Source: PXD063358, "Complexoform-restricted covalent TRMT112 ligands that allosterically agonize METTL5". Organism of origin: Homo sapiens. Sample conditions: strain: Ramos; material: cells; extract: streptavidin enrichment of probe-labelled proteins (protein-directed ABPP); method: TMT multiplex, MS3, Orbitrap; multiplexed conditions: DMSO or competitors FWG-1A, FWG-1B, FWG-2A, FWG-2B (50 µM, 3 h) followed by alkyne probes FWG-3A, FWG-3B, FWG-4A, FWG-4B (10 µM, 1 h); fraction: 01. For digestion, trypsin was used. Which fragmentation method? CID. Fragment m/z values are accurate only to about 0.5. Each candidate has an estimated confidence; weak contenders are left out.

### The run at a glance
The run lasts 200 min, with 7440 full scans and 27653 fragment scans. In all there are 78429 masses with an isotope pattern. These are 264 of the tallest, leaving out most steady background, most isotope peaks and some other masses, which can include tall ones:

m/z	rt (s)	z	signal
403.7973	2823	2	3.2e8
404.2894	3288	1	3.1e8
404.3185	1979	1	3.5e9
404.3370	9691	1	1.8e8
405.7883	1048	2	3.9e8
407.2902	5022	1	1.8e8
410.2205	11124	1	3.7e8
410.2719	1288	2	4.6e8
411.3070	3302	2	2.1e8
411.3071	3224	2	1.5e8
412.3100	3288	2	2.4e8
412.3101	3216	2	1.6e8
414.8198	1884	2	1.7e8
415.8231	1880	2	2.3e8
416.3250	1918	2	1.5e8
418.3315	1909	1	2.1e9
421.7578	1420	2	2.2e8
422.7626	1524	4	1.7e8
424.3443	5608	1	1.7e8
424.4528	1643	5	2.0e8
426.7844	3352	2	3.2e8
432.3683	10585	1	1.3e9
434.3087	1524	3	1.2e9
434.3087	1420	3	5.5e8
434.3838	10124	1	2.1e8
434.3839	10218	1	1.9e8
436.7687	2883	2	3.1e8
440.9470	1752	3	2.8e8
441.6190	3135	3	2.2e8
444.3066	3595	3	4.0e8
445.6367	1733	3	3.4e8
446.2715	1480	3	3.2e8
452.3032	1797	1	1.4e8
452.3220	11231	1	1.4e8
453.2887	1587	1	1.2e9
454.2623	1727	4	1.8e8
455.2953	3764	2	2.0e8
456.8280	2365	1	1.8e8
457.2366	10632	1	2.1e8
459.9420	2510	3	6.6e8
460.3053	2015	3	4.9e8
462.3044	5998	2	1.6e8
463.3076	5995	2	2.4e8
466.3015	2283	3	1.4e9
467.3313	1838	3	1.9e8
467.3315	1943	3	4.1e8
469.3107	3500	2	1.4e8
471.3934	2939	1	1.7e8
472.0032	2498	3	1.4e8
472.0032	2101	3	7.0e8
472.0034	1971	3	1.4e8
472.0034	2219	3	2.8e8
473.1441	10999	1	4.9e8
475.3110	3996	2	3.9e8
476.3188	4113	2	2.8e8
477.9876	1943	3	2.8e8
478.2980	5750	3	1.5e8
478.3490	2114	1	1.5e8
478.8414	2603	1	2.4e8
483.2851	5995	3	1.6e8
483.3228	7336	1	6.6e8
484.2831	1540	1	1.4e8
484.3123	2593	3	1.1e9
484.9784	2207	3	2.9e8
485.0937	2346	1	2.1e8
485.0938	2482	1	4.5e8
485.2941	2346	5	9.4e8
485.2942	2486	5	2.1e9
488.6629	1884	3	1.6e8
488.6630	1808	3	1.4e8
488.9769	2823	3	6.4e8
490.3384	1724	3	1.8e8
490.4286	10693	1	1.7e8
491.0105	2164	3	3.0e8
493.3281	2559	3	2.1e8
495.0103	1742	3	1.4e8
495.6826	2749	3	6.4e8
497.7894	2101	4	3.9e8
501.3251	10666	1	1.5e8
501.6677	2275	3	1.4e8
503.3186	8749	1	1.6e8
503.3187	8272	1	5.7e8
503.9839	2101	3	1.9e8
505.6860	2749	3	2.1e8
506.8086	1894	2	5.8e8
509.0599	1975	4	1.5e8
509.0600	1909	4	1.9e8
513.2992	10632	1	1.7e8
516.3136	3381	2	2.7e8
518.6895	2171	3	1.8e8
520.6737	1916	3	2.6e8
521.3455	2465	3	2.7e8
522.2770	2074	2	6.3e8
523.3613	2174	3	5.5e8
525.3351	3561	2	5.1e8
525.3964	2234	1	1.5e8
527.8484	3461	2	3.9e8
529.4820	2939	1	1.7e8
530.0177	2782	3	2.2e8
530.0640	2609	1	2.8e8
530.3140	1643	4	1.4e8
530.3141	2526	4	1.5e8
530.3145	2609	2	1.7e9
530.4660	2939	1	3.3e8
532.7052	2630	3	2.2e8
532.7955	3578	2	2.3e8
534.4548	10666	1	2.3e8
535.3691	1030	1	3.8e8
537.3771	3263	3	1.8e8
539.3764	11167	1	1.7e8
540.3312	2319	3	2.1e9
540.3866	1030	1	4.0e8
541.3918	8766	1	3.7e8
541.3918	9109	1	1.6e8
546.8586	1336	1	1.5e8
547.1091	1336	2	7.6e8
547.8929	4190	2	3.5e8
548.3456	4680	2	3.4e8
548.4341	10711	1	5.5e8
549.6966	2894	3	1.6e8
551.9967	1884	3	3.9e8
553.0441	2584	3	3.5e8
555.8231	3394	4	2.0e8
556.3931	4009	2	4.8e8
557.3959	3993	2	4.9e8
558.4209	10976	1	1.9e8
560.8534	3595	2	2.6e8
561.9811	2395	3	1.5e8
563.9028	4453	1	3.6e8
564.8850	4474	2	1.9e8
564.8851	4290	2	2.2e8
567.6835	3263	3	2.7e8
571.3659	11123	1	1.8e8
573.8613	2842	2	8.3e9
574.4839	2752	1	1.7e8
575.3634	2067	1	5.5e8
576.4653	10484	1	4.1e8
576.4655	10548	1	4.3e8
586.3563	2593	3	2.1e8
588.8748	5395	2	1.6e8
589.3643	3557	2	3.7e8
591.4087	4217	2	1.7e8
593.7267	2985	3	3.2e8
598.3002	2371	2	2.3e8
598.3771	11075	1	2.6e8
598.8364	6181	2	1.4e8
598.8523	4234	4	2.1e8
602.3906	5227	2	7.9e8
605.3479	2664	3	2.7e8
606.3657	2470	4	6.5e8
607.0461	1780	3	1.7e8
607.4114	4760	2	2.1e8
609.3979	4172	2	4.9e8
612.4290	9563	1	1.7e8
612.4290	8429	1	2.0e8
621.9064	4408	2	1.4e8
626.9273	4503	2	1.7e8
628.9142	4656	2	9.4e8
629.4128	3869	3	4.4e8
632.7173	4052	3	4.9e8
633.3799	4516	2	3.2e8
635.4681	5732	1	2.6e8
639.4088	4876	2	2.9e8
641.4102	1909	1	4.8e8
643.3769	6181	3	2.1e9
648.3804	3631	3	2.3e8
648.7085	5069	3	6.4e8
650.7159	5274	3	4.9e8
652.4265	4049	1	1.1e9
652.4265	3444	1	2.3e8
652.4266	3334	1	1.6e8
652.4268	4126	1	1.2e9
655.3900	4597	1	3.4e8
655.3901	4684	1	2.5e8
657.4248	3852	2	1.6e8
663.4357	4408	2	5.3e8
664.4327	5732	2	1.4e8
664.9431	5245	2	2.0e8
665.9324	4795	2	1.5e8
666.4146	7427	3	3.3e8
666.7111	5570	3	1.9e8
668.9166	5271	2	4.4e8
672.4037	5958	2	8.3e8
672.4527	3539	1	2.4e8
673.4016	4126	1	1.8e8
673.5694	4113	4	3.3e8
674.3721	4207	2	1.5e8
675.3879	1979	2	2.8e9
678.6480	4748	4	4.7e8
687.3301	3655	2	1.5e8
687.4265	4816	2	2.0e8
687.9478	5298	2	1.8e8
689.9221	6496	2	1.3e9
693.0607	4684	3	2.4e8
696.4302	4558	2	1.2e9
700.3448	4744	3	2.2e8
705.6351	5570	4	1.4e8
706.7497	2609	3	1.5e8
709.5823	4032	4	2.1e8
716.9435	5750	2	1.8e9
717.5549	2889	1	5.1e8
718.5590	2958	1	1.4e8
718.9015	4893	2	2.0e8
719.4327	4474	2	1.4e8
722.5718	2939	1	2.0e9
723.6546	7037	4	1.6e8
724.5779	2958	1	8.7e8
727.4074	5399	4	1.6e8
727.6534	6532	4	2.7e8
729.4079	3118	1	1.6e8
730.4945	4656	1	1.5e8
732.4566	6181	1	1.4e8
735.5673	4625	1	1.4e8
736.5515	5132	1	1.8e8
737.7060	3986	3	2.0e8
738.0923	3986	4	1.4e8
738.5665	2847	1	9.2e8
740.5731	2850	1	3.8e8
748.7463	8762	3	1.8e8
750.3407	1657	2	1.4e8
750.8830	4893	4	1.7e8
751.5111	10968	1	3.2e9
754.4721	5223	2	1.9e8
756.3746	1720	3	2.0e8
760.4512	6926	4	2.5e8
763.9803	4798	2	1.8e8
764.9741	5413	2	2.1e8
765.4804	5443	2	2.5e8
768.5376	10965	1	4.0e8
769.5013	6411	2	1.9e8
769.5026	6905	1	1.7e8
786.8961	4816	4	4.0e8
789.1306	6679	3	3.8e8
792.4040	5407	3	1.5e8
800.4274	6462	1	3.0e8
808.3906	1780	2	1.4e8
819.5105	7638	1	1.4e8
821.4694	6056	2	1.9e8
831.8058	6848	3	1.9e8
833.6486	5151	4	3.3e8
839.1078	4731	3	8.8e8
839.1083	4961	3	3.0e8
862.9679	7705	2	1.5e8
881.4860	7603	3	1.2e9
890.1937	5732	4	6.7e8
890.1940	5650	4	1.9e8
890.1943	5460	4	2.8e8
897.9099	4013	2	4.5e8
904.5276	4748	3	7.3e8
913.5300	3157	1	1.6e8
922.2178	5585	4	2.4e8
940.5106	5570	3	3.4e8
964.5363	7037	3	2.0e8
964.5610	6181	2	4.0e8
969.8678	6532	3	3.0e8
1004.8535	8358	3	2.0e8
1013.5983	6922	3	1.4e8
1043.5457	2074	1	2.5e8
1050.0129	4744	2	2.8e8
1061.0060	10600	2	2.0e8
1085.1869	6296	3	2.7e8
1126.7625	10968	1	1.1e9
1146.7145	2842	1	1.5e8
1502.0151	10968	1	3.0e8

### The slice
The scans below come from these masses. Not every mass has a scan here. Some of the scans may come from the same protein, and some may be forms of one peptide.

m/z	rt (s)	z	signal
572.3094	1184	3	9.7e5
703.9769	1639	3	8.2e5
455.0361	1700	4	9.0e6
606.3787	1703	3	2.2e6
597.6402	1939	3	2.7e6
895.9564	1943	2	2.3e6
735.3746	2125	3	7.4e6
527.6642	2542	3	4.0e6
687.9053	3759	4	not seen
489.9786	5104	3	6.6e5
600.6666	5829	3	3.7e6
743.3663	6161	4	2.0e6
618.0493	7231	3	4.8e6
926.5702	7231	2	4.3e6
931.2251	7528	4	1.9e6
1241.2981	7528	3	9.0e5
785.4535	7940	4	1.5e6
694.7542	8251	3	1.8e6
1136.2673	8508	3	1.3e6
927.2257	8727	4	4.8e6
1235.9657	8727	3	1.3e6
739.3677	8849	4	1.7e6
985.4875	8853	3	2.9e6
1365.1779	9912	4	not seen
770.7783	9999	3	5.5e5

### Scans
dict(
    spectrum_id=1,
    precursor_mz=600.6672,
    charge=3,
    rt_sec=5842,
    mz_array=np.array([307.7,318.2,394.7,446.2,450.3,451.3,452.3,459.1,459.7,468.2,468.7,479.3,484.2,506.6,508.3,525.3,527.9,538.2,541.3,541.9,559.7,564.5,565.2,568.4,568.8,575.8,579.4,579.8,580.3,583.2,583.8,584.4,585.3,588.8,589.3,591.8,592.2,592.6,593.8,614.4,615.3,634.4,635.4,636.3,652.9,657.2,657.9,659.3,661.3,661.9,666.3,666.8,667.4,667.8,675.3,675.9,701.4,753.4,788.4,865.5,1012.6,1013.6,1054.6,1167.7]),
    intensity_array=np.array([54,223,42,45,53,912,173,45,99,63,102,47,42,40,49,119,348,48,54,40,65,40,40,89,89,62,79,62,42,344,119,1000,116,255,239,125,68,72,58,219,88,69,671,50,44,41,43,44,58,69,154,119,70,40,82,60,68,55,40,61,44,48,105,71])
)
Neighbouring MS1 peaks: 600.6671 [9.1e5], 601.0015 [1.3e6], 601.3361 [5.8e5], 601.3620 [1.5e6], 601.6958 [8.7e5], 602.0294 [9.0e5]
Matched peaks:
y1: 451.3
y2: 614.4
y3: 701.4
y4: 788.4
y5++: 468.7
y6++: 525.3
y7++: 568.4
b8: 865.5
b9: 1012.6
b12++: 675.3
b12-H2O++: 666.3
y1 isotope: 452.3
y2 isotope: 615.3
ID: VSDILHSIFSSYK(tmtpro)
Probability: 0.99

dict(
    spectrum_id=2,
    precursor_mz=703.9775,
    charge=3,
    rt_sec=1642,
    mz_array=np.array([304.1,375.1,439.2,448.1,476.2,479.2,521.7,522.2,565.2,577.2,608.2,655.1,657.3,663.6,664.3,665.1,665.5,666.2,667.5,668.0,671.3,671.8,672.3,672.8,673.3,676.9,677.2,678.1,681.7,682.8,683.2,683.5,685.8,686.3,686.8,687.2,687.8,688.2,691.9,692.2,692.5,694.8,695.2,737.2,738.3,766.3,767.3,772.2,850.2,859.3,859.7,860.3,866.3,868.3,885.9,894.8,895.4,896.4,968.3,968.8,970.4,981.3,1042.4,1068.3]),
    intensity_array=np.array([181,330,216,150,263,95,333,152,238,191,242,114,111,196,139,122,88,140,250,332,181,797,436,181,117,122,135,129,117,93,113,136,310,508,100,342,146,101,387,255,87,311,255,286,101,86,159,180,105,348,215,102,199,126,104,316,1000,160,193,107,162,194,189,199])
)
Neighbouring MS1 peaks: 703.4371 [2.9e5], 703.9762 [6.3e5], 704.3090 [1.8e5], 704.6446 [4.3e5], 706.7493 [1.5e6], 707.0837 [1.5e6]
Matched peaks:
y2: 304.1
y3: 375.1
y4: 476.2
y5: 577.2
y6: 737.2
y7: 866.3
y8: 981.3
y9: 1068.3
y10++: 608.2
y15++: 859.7
b2: 479.2
b5: 766.3
b6: 895.4
b7: 1042.4
b7++: 521.7
b8++: 565.2
b10++: 687.8
b11++: 767.3
b13++: 868.3
b15++: 968.3
b14-H2O++: 894.8
a3: 522.2
y6 isotope: 738.3
b6 isotope: 896.4
ID: (tmtpro)-SSADTEFSDEC(cam)TTAER
Probability: 0.99

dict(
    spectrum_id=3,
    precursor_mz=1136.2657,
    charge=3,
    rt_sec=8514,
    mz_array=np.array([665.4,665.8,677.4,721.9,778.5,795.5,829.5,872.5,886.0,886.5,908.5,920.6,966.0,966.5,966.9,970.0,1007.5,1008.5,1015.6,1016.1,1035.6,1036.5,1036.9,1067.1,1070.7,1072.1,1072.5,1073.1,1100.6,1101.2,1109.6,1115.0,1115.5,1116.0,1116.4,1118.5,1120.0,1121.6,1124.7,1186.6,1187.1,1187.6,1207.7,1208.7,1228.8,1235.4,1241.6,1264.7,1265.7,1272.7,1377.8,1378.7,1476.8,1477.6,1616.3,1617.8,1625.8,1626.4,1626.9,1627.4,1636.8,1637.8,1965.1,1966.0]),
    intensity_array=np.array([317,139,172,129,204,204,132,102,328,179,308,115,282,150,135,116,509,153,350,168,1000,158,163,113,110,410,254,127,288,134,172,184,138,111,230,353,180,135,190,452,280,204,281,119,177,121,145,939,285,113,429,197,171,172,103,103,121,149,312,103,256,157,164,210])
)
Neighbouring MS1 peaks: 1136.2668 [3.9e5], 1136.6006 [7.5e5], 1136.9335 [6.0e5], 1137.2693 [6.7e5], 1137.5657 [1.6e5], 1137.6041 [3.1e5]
Matched peaks:
y6: 677.4
y7: 778.5
y10: 1035.6
y12: 1207.7
y13: 1264.7
y14: 1377.8
y15: 1476.8
y16: 1636.8
y19: 1965.1
b5: 795.5
b6: 908.5
b7: 1007.5
b9: 1272.7
b10++: 665.4
b11++: 721.9
b13++: 829.5
b14++: 886.0
b15++: 966.0
b16++: 1015.6
b17++: 1072.1
b18++: 1100.6
b20++: 1186.6
b7 isotope: 1008.5
y10 isotope: 1036.5
y12 isotope: 1208.7
y13 isotope: 1265.7
y14 isotope: 1378.7
y16 isotope: 1637.8
y19 isotope: 1966.0
ID: (tmtpro)-AAAYNLVQHGITNLC(cam)VIGGDGSLTGANIFR
Probability: 0.99

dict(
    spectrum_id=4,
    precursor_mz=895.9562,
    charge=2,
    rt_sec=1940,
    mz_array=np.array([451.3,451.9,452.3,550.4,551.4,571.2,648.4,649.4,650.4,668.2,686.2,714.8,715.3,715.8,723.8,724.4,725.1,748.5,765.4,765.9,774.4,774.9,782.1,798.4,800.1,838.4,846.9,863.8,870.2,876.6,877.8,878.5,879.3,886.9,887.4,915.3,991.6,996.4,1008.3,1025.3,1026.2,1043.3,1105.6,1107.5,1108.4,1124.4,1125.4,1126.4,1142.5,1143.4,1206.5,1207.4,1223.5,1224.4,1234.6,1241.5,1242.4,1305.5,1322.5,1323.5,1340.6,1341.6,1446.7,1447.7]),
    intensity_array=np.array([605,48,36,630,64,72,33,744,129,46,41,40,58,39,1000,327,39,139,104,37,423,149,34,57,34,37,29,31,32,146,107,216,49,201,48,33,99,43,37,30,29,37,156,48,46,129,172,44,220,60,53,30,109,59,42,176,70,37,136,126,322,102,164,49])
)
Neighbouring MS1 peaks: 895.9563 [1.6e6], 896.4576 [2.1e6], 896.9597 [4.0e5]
Matched peaks:
y1: 451.3
y2: 550.4
y3: 649.4
y4: 748.5
y5: 876.6
y6: 991.6
y7: 1105.6
y8: 1234.6
y10: 1446.7
y10++: 723.8
y11++: 774.4
b6: 686.2
b8: 915.3
b9: 1043.3
b10: 1142.5
b11: 1241.5
b12: 1340.6
y11-H2O++: 765.4
b6-H2O: 668.2
b9-H2O: 1025.3
b10-H2O: 1124.4
b10-NH3: 1125.4
b11-H2O: 1223.5
b12-H2O: 1322.5
precursor-H2O++: 886.9
y2 isotope: 551.4
y3 isotope: 650.4
b10-NH3 isotope: 1126.4
b10 isotope: 1143.4
b11 isotope: 1242.4
b12 isotope: 1341.6
y10 isotope: 1447.7
ID: DQTPDENDQVVVK(tmtpro)
Probability: 0.99

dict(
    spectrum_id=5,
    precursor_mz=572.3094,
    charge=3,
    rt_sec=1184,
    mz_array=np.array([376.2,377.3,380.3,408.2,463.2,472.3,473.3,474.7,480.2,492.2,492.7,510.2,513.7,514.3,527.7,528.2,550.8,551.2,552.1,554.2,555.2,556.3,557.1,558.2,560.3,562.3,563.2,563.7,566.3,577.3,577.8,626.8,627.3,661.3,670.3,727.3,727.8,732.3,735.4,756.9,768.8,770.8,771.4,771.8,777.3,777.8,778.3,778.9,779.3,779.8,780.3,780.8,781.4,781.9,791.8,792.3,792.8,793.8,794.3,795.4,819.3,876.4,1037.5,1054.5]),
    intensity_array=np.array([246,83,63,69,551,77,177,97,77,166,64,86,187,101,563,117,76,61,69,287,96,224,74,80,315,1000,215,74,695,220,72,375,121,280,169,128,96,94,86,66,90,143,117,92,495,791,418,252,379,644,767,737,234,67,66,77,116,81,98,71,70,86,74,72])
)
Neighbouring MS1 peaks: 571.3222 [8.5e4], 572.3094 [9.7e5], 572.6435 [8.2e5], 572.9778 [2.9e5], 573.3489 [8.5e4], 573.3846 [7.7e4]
Matched peaks:
y4: 376.2
y5: 463.2
y6: 562.3
y7: 661.3
y8: 732.3
y9: 819.3
y10: 876.4
b7++: 492.2
b8: 1054.5
b8++: 527.7
b9++: 577.3
b10++: 626.8
b11++: 670.3
b13++: 727.3
b14++: 770.8
b4-NH3: 735.4
precursor-H2O+++: 566.3
y4 isotope: 377.3
y6 isotope: 563.2
ID: (tmtpro)-RGFSSGSAVVSGGSR
Probability: 0.99

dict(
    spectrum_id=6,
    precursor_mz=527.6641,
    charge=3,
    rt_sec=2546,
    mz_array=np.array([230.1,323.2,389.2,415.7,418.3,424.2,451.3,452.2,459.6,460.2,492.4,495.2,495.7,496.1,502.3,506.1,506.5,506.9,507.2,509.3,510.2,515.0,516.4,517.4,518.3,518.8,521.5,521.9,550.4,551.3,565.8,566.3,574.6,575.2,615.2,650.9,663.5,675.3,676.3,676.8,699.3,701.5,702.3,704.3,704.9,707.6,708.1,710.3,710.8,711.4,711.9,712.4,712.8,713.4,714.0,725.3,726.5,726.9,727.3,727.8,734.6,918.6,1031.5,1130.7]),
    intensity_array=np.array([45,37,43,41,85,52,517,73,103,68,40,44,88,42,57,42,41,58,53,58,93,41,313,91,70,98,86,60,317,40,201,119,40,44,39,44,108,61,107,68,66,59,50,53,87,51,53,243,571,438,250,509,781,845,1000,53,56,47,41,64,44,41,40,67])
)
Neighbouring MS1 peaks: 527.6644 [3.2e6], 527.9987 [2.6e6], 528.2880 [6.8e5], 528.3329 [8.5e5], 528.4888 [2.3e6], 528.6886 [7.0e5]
Matched peaks:
y1: 451.3
y2: 550.4
y3: 663.5
y4: 734.6
b6: 918.6
b6++: 459.6
b7: 1031.5
b7++: 516.4
b8: 1130.7
b8++: 565.8
y1 isotope: 452.2
y2 isotope: 551.3
ID: (tmtpro)-RPSAMALVK(tmtpro)
Probability: 0.95

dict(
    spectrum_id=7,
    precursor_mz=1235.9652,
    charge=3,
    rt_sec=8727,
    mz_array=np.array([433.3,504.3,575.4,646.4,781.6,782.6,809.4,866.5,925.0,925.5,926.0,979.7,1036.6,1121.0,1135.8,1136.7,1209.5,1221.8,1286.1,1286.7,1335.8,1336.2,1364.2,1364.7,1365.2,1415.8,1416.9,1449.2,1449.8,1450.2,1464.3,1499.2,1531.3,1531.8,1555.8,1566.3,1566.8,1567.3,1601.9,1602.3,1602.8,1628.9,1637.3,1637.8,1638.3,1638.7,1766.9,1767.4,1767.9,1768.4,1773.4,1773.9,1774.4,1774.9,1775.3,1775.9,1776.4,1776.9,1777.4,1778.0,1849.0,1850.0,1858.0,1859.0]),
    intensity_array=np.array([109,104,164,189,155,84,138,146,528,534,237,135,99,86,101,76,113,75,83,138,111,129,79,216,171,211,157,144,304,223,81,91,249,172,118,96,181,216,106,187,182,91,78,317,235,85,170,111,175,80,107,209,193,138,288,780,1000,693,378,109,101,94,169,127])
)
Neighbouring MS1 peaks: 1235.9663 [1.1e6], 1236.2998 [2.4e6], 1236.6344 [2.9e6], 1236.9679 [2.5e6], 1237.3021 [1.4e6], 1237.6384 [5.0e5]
Matched peaks:
y7: 781.6
y12: 1415.8
y15: 1849.0
y15++: 925.0
y19++: 1121.0
y22++: 1286.1
y23++: 1335.8
y24++: 1364.2
y26++: 1449.2
y28++: 1566.3
y29++: 1602.3
y30++: 1637.8
b1: 433.3
b2: 504.3
b3: 575.4
b4: 646.4
b5: 809.4
b6: 866.5
b7: 979.7
b8: 1036.6
b9: 1135.8
b13: 1628.9
b16: 1858.0
y7 isotope: 782.6
b9 isotope: 1136.7
y12 isotope: 1416.9
y15 isotope: 1850.0
b16 isotope: 1859.0
ID: (tmtpro)-QAAAYGLGVMAQYGGDNYRPFC(cam)TEALPLLVR
Probability: 0.90

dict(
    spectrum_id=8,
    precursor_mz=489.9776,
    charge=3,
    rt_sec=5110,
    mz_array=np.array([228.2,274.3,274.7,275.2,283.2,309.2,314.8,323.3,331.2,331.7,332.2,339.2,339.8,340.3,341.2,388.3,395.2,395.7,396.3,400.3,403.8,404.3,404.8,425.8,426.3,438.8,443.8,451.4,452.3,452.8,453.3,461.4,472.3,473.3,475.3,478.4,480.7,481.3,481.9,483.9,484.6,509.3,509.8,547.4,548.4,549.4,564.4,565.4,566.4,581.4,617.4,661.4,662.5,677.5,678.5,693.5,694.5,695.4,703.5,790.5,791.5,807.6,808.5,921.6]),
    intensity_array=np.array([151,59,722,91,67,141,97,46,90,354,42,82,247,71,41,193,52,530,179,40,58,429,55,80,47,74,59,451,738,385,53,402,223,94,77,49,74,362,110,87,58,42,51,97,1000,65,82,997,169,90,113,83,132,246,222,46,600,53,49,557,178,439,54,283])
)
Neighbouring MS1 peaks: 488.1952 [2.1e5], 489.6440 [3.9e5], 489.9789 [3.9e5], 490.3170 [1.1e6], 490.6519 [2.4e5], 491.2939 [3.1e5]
Matched peaks:
y1: 451.4
y2: 565.4
y3: 678.5
y3++: 339.8
b1: 404.3
b2: 564.4
b3: 677.5
b4: 790.5
b4++: 395.7
b5++: 452.3
b6++: 509.3
y3-NH3: 661.4
y2 isotope: 566.4
ID: (tmtpro)-VC(cam)LLINK(tmtpro)
Probability: 0.90

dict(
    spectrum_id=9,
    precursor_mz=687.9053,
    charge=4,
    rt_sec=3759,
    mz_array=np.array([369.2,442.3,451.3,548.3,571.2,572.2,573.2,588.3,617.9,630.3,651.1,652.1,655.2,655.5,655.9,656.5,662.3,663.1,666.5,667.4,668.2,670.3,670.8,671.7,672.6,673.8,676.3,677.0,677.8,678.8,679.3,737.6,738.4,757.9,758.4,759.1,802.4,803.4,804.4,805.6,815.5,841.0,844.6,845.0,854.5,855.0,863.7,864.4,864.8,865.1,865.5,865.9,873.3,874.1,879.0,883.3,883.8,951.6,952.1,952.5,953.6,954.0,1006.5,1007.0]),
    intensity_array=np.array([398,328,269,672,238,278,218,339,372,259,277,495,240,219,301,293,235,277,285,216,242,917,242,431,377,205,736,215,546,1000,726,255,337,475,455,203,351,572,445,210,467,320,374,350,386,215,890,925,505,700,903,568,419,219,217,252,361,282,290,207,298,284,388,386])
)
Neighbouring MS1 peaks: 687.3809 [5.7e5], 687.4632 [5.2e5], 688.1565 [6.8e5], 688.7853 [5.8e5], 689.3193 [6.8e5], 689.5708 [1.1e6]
Matched peaks:
y1: 451.3
y2: 883.8
y6++: 677.8
y7++: 757.9
y11++: 1006.5
b1: 737.6
b1++: 369.2
b5++: 617.9
ID: (tmtpro)-K(tmtpro)PTWIC(cam)PVC(cam)DK(tmtpro)K(tmtpro)
Probability: 0.90

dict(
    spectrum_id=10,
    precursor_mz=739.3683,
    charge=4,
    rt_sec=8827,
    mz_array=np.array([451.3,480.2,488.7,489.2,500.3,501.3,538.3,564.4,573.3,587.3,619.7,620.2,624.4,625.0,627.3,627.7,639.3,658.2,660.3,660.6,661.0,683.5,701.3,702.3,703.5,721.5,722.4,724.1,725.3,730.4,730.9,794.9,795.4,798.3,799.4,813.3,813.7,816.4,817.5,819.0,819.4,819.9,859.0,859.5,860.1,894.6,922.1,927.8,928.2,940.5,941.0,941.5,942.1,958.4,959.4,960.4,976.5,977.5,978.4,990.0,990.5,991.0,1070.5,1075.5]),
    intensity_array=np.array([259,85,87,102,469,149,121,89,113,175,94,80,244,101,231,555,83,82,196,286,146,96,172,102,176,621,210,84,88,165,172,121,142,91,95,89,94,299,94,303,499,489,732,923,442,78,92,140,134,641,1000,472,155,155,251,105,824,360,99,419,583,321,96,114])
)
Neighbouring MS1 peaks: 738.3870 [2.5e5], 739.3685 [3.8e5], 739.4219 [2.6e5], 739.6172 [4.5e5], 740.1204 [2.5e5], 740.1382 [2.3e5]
Matched peaks:
y4: 500.3
y5: 587.3
y6: 701.3
y7: 816.4
y8: 976.5
y9: 1075.5
b7++: 624.4
b11++: 859.5
b12++: 941.0
b13++: 990.5
y8-H2O: 958.4
y8-NH3: 959.4
y4 isotope: 501.3
y6 isotope: 702.3
y7 isotope: 817.5
y8-NH3 isotope: 960.4
y8 isotope: 977.5
ID: (tmtpro)-YAEYFLRPMLQYVC(cam)DNSPEVR
Probability: 0.99

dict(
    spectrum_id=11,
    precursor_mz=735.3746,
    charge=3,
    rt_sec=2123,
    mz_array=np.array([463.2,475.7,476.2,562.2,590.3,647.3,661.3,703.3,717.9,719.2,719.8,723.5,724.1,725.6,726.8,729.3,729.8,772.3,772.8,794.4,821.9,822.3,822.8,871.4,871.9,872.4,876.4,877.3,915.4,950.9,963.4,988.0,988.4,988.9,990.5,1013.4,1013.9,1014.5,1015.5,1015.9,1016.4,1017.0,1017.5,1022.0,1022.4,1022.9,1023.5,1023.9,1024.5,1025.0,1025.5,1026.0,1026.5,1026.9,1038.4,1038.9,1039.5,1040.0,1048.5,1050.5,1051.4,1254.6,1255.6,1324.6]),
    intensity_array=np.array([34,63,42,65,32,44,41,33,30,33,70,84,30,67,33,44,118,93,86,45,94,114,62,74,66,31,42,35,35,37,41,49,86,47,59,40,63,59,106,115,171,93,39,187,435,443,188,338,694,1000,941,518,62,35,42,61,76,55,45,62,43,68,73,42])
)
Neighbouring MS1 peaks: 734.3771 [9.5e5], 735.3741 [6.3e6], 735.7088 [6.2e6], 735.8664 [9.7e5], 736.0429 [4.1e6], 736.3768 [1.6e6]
Against scan 5, the neutral mass is about 489.20 Da heavier. Shared peaks include that scan's y5, y6, y7 and y10. Moved by the same mass, divided by the ion's charge: scan 5's b8++ to 772.3 (b15++ here), b9++ to 822.3 (b16++ here), b10++ to 871.4 (b17++ here).
Matched peaks:
y5: 463.2
y6: 562.2
y7: 661.3
y10: 876.4
y12: 1050.5
y14: 1254.6
b3: 476.2
b6: 647.3
b7: 794.4
b15++: 772.3
b16++: 822.3
b17++: 871.4
b21++: 1015.9
precursor-H2O+++: 729.8
y12 isotope: 1051.4
ID: (tmtpro)-GGGGGGFRGFSSGSAVVSGGSR
Probability: 0.90

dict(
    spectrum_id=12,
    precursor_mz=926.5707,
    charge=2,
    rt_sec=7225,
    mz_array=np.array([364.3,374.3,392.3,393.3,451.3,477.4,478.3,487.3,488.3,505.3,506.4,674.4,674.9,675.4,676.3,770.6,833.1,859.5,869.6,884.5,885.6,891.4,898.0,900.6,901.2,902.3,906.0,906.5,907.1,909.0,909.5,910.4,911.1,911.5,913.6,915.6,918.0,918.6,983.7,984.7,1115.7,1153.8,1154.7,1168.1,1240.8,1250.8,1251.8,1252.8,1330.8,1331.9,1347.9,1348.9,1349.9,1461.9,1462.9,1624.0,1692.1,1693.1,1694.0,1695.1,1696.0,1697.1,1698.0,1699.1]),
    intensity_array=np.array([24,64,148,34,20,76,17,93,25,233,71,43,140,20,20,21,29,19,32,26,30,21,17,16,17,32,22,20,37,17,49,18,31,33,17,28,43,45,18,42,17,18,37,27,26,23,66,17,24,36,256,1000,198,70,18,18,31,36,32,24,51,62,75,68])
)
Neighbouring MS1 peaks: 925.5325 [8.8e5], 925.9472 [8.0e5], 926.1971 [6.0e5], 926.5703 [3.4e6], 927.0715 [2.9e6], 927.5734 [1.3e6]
Matched peaks:
y7: 770.6
y8: 884.5
y12: 1250.8
y13: 1347.9
y13++: 674.4
b1: 392.3
b2: 505.3
b6: 869.6
y13-NH3: 1330.8
b2-H2O: 487.3
a1: 364.3
a2: 477.4
b1 isotope: 393.3
b2-H2O isotope: 488.3
b2 isotope: 506.4
ID: (tmtpro)-SIPPGLVNGLALQLR
Probability: 0.99

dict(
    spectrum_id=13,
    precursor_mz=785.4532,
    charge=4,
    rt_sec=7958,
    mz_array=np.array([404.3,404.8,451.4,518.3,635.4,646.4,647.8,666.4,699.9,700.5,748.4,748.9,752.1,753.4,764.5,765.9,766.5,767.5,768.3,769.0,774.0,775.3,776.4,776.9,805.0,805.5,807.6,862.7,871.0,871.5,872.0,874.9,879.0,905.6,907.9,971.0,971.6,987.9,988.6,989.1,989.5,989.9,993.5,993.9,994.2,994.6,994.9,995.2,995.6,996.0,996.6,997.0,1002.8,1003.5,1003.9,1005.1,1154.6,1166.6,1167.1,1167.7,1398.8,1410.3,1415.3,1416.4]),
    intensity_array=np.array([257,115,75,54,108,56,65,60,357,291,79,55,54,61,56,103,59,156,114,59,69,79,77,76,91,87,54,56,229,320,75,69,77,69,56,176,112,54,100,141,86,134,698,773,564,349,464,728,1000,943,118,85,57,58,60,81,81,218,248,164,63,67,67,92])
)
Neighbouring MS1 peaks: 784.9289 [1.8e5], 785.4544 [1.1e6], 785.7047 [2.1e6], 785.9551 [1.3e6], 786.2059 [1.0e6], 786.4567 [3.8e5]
Matched peaks:
y4: 807.6
y4++: 404.3
y10++: 765.9
y12++: 871.5
y17++: 1154.6
b2: 518.3
b9++: 635.4
b10: 1398.8
b11++: 748.4
b12++: 805.0
b15++: 971.0
b18++: 1167.1
b21+++: 989.1
y15+++ or b10++: 699.9
ID: (tmtpro)-NVGTRPINLEPIFQGYIDSLK(tmtpro)R
Probability: 0.99

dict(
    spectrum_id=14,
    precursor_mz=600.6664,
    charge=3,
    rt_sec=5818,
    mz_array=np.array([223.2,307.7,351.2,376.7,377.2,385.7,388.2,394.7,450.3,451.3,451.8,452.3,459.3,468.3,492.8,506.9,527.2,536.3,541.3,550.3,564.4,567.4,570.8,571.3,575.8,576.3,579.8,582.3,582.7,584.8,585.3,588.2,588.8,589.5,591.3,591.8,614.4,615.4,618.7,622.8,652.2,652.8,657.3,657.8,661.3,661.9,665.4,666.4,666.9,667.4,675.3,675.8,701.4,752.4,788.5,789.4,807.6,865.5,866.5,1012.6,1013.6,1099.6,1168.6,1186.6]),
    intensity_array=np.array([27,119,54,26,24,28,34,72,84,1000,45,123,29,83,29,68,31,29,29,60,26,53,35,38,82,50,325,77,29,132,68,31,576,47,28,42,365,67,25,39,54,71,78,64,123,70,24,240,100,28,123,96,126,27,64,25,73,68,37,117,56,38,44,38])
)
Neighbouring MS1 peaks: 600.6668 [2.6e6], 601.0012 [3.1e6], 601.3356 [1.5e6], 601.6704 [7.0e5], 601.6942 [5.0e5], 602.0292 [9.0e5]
The same precursor as scan 1 and at about the same time. The peaks in common include scan 1's b8, b9, b12++, y1, y2, y3, y4 and y5++.
Matched peaks:
y1: 451.3
y2: 614.4
y2++: 307.7
y3: 701.4
y4: 788.5
y5++: 468.3
y11++: 807.6
b6: 665.4
b7: 752.4
b7++: 376.7
b8: 865.5
b9: 1012.6
b9++: 506.9
b10: 1099.6
b10++: 550.3
b11: 1186.6
b12++: 675.3
b11-H2O++: 584.8
b12-H2O++: 666.4
y2 isotope: 615.4
y4 isotope: 789.4
b8 isotope: 866.5
b9 isotope: 1013.6
ID: VSDILHSIFSSYK(tmtpro)
Probability: 0.99

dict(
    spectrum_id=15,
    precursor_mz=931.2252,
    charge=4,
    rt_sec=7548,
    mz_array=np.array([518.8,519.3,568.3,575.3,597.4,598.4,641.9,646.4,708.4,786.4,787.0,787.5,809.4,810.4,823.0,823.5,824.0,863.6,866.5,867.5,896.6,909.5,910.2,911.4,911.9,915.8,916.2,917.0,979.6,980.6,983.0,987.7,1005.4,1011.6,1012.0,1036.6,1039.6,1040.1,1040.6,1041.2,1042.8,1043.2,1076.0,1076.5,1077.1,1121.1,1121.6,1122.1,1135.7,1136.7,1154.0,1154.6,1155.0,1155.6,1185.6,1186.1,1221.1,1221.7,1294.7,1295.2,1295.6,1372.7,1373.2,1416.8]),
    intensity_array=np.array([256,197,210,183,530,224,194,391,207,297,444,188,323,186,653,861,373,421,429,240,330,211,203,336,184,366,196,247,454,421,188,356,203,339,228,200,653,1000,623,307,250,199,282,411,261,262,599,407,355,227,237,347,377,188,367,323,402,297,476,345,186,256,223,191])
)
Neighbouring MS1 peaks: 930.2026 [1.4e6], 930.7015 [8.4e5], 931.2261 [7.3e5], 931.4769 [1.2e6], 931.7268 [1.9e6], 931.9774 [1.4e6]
Compared with scan 7, this peptide measures about 16.00 Da heavier. Recurring here: that scan's b3, b4, b5, b6, b7, b8, b9 and y19++. Moved by the same mass, divided by the ion's charge: scan 7's y24++ to 1372.7.
Matched peaks:
y5: 597.4
y9: 1011.6
y12++: 708.4
y13++: 786.4
y16++: 983.0
y18++: 1039.6
y19++: 1121.1
y24++: 1372.7
b3: 575.3
b4: 646.4
b5: 809.4
b6: 866.5
b7: 979.6
b8: 1036.6
b9: 1135.7
b10++: 641.9
b18++: 1076.0
b19++: 1154.0
y15-H2O++: 916.2
y5 isotope: 598.4
b5 isotope: 810.4
b6 isotope: 867.5
b9 isotope: 1136.7
ID: (tmtpro)-QAAAYGLGVM(ox)AQYGGDNYRPFC(cam)TEALPLLVR
Probability: 0.99

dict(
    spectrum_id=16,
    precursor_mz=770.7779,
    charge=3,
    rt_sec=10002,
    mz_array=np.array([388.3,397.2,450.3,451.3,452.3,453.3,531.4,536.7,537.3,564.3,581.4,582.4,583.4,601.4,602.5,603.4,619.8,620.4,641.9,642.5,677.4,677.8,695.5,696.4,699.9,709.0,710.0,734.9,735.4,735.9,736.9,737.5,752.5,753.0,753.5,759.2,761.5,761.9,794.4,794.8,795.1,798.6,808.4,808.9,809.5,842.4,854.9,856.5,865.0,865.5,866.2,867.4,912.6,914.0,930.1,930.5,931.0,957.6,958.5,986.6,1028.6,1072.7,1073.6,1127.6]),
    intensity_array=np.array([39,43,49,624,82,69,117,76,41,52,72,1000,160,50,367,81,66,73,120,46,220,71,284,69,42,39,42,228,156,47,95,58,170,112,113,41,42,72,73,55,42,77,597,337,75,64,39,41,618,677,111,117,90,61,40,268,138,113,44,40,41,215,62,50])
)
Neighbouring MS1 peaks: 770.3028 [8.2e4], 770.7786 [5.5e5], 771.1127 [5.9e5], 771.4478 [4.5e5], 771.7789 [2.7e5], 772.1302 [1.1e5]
Matched peaks:
y1: 451.3
y2: 582.4
y3: 695.5
y4: 842.4
y5: 957.6
y6: 1028.6
y8++: 619.8
y9++: 699.9
y12++: 854.9
b2: 531.4
b3: 602.5
b5: 798.6
b6: 912.6
b7: 1072.7
b9++: 641.9
b11++: 734.9
b12++: 808.4
b13++: 865.0
b14++: 930.5
y2-H2O: 564.3
b10++ or y3-H2O: 677.4
y1 isotope: 452.3
y2 isotope: 583.4
b3 isotope: 603.4
y3 isotope: 696.4
y5 isotope: 958.5
b7 isotope: 1073.6
ID: (tmtpro)-LLAPVNC(cam)PIADFLMK(tmtpro)
Probability: 0.99

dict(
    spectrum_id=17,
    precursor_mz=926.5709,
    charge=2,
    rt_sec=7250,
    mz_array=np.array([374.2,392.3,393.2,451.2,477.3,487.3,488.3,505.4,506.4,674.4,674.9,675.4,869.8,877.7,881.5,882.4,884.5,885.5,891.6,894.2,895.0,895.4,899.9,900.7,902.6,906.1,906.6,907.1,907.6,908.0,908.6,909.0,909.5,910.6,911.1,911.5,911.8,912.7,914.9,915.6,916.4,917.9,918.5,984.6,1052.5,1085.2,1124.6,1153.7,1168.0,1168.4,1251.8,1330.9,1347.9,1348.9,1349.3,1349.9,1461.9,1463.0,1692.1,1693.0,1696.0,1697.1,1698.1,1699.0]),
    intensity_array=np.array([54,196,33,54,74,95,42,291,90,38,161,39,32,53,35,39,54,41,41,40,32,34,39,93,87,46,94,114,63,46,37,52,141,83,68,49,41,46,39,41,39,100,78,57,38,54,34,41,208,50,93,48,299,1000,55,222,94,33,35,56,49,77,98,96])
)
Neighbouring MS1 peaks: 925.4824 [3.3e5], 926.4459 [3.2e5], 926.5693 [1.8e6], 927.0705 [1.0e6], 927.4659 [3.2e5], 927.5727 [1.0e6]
Same precursor as scan 12 and at about the same time. Shared peaks include scan 12's b1, b2, b6, y8, y13 and y13++.
Matched peaks:
y8: 884.5
y11: 1153.7
y13: 1347.9
y13++: 674.9
b1: 392.3
b2: 505.4
b6: 869.8
y13-NH3: 1330.9
b2-H2O: 487.3
a2: 477.3
precursor-H2O++: 917.9
b1 isotope: 393.2
b2-H2O isotope: 488.3
b2 isotope: 506.4
ID: (tmtpro)-SIPPGLVNGLALQLR
Probability: 0.90

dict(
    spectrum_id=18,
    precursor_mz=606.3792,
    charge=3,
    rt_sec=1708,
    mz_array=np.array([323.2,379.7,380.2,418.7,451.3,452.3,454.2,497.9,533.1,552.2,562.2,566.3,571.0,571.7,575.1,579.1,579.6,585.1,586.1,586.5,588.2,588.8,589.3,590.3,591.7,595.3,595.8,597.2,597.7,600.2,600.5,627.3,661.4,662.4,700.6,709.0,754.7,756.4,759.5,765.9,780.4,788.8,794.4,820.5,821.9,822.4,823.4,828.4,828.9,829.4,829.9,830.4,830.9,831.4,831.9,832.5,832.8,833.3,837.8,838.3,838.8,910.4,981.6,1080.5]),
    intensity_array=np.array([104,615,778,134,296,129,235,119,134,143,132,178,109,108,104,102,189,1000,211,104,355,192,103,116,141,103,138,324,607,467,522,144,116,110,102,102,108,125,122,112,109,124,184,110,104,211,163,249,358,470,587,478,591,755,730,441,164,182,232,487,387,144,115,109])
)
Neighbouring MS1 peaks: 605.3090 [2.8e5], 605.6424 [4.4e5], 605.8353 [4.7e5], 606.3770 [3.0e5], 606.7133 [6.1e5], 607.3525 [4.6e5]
Matched peaks:
y8: 910.4
y9: 981.6
y10: 1080.5
b4++: 497.9
b5++: 566.3
b8++: 709.0
b9++: 765.9
b10++: 822.4
precursor-H2O+++: 600.5
ID: (tmtpro)-K(tmtpro)VASHTPSLLR
Probability: 0.90

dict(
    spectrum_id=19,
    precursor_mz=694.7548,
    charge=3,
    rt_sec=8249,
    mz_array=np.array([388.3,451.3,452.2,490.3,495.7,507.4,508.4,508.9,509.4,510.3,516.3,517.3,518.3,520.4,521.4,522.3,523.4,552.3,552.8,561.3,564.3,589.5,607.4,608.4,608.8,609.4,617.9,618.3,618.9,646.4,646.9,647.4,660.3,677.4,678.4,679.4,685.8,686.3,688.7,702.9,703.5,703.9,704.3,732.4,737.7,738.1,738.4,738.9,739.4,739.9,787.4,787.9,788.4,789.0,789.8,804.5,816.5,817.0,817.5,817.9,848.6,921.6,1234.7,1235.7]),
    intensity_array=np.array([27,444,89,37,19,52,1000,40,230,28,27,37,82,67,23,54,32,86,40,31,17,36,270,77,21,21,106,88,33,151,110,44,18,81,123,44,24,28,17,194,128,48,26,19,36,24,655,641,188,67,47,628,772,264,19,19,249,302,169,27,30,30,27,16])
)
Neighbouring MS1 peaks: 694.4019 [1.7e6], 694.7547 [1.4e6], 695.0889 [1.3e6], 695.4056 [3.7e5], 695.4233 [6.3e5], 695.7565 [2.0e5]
Matched peaks:
y1: 451.3
y2: 508.4
y3: 607.4
y4: 678.4
y6: 848.6
b5: 921.6
b7++: 561.3
b8: 1234.7
b8++: 617.9
b9++: 646.4
b10++: 702.9
b11++: 738.4
b12++: 788.4
b13++: 817.0
y2-H2O: 490.3
y3-H2O: 589.5
b7-H2O++: 552.3
y1 isotope: 452.2
y3 isotope: 608.4
y4 isotope: 679.4
b8 isotope: 1235.7
ID: (tmtpro)-TIEC(cam)ISLIGLAVGK(tmtpro)
Probability: 0.90

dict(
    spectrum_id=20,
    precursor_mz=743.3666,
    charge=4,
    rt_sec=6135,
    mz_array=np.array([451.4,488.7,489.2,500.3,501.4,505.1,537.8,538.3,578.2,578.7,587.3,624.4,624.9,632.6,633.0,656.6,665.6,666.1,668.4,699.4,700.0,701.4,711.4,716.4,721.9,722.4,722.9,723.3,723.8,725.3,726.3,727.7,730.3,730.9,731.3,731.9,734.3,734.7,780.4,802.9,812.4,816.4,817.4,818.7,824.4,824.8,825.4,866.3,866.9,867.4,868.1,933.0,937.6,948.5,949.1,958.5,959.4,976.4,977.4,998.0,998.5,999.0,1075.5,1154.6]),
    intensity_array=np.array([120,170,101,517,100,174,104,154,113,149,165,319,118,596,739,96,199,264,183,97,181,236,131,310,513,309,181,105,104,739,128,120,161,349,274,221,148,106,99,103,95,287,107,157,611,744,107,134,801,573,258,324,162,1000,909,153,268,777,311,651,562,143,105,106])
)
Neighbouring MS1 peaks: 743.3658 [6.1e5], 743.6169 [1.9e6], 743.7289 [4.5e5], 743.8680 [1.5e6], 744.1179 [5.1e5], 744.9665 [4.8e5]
Against scan 10, this peptide measures about 15.99 Da heavier. Shared peaks include scan 10's b7++, y4, y5, y6, y7, y8 and y9. Shifted by that mass, divided by the ion's charge: that scan's b12++ to 948.5, b13++ to 998.0.
Matched peaks:
y4: 500.3
y5: 587.3
y6: 701.4
y7: 816.4
y8: 976.4
y9: 1075.5
b3: 668.4
b7++: 624.4
b10++: 802.9
b11++: 866.9
b12++: 948.5
b13++: 998.0
y8-H2O: 958.5
y8-NH3: 959.4
y4 isotope: 501.4
y7 isotope: 817.4
y8 isotope: 977.4
ID: (tmtpro)-YAEYFLRPM(ox)LQYVC(cam)DNSPEVR
Probability: 0.99

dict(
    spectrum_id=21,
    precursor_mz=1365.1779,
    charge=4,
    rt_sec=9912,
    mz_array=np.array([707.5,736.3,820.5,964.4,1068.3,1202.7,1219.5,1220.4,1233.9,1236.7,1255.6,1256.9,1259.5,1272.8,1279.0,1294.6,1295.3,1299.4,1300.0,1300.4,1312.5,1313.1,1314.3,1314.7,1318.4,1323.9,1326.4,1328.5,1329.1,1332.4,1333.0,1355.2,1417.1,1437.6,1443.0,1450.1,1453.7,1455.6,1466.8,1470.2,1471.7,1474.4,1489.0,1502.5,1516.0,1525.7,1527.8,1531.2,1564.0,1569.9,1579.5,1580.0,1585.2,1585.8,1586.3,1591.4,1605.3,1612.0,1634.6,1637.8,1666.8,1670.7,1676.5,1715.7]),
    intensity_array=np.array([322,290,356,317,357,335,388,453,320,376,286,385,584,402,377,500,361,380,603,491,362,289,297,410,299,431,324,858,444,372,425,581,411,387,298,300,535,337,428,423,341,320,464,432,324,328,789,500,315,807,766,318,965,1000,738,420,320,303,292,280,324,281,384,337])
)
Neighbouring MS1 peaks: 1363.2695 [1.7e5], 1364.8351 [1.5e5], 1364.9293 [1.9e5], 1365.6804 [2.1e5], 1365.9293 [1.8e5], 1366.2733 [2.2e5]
Matched peaks: nothing assigned
ID: unknown

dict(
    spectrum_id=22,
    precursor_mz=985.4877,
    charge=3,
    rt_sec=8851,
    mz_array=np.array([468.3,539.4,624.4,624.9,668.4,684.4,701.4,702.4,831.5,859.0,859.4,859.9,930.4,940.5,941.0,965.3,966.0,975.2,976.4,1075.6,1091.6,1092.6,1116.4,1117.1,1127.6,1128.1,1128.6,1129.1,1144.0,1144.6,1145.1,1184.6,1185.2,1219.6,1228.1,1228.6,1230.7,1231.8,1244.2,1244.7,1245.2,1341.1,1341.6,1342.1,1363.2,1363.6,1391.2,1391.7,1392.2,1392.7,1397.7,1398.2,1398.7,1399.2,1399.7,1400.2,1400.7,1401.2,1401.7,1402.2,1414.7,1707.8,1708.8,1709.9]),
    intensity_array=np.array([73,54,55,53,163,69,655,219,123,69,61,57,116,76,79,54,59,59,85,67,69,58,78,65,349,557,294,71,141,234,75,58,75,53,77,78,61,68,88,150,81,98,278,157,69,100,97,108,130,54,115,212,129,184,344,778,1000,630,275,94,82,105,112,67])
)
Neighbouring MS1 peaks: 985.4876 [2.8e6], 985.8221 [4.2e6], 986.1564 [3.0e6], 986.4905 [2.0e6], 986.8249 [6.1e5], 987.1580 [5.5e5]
Same neutral mass as scan 10, in a different charge state and at about the same time. Recurring here: that scan's b7++, b11++, b12++, y6, y8 and y9.
Matched peaks:
y6: 701.4
y8: 976.4
y9: 1075.6
y14: 1707.8
y18++: 1144.0
y20++: 1244.2
b1: 468.3
b2: 539.4
b3: 668.4
b4: 831.5
b6: 1091.6
b7++: 624.4
b11++: 859.0
b12++: 940.5
b15++: 1127.6
b16++: 1184.6
b17++: 1228.1
b19++: 1341.1
b7-NH3: 1230.7
y6 isotope: 702.4
b6 isotope: 1092.6
y14 isotope: 1708.8
ID: (tmtpro)-YAEYFLRPMLQYVC(cam)DNSPEVR
Probability: 0.99

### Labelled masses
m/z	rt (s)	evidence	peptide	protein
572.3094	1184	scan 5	(tmtpro)-RGFSSGSAVVSGGSR	KRT2 (or a close relative), a contaminant
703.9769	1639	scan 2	(tmtpro)-SSADTEFSDEC(cam)TTAER	YTHDC2
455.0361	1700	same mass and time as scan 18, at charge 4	(tmtpro)-K(tmtpro)VASHTPSLLR	BID
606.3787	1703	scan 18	(tmtpro)-K(tmtpro)VASHTPSLLR	BID
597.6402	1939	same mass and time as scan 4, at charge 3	DQTPDENDQVVVK(tmtpro)	IGF2BP3
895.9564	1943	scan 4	DQTPDENDQVVVK(tmtpro)	IGF2BP3
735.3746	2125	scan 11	(tmtpro)-GGGGGGFRGFSSGSAVVSGGSR	KRT2 (or a close relative), a contaminant
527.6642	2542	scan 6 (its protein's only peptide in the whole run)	(tmtpro)-RPSAMALVK(tmtpro)	WEE1 (rests on one peptide)
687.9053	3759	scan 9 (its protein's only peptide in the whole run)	(tmtpro)-K(tmtpro)PTWIC(cam)PVC(cam)DK(tmtpro)K(tmtpro)	PIAS2 (rests on one peptide)
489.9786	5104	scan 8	(tmtpro)-VC(cam)LLINK(tmtpro)	-
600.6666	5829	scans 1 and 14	VSDILHSIFSSYK(tmtpro)	IPO5
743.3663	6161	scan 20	(tmtpro)-YAEYFLRPM(ox)LQYVC(cam)DNSPEVR	IPO5
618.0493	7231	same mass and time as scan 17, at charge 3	(tmtpro)-SIPPGLVNGLALQLR	BID
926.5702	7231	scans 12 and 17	(tmtpro)-SIPPGLVNGLALQLR	BID
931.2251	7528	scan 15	(tmtpro)-QAAAYGLGVM(ox)AQYGGDNYRPFC(cam)TEALPLLVR	IPO5
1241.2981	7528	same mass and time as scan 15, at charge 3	(tmtpro)-QAAAYGLGVM(ox)AQYGGDNYRPFC(cam)TEALPLLVR	IPO5
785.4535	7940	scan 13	(tmtpro)-NVGTRPINLEPIFQGYIDSLK(tmtpro)R	KRT2 (or a close relative), a contaminant
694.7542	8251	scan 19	(tmtpro)-TIEC(cam)ISLIGLAVGK(tmtpro)	IPO5
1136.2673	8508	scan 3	(tmtpro)-AAAYNLVQHGITNLC(cam)VIGGDGSLTGANIFR	PFKL
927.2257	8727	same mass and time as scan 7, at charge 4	(tmtpro)-QAAAYGLGVMAQYGGDNYRPFC(cam)TEALPLLVR	IPO5
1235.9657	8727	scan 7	(tmtpro)-QAAAYGLGVMAQYGGDNYRPFC(cam)TEALPLLVR	IPO5
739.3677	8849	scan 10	(tmtpro)-YAEYFLRPMLQYVC(cam)DNSPEVR	IPO5
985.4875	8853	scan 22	(tmtpro)-YAEYFLRPMLQYVC(cam)DNSPEVR	IPO5
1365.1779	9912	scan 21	not assigned	-
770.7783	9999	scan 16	(tmtpro)-LLAPVNC(cam)PIADFLMK(tmtpro)	YTHDC2

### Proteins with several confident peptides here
- Scans 1, 7, 10, 14, 15, 19, 20 and 22: 4 peptides of Importin-5 (IPO5, O00410). These scans cover residues 557-570, 842-854 and 902-953 of its 1097 residues.
- Scans 2 and 16: 2 peptides of 3'-5' RNA helicase YTHDC2 (YTHDC2, Q9H6S0). These scans cover residues 782-796 and 1201-1216 of its 1430 residues.
- Scans 5, 11 and 13: 3 peptides of Keratin, type II cytoskeletal 2 epidermal (KRT2, P35908), a common contaminant. These scans cover residues 13-34 and 217-238 of its 639 residues.
- Scans 12, 17 and 18: 2 peptides of BH3-interacting domain death agonist (BID, P55957). These scans cover residues 100-114 and 158-168 of its 195 residues.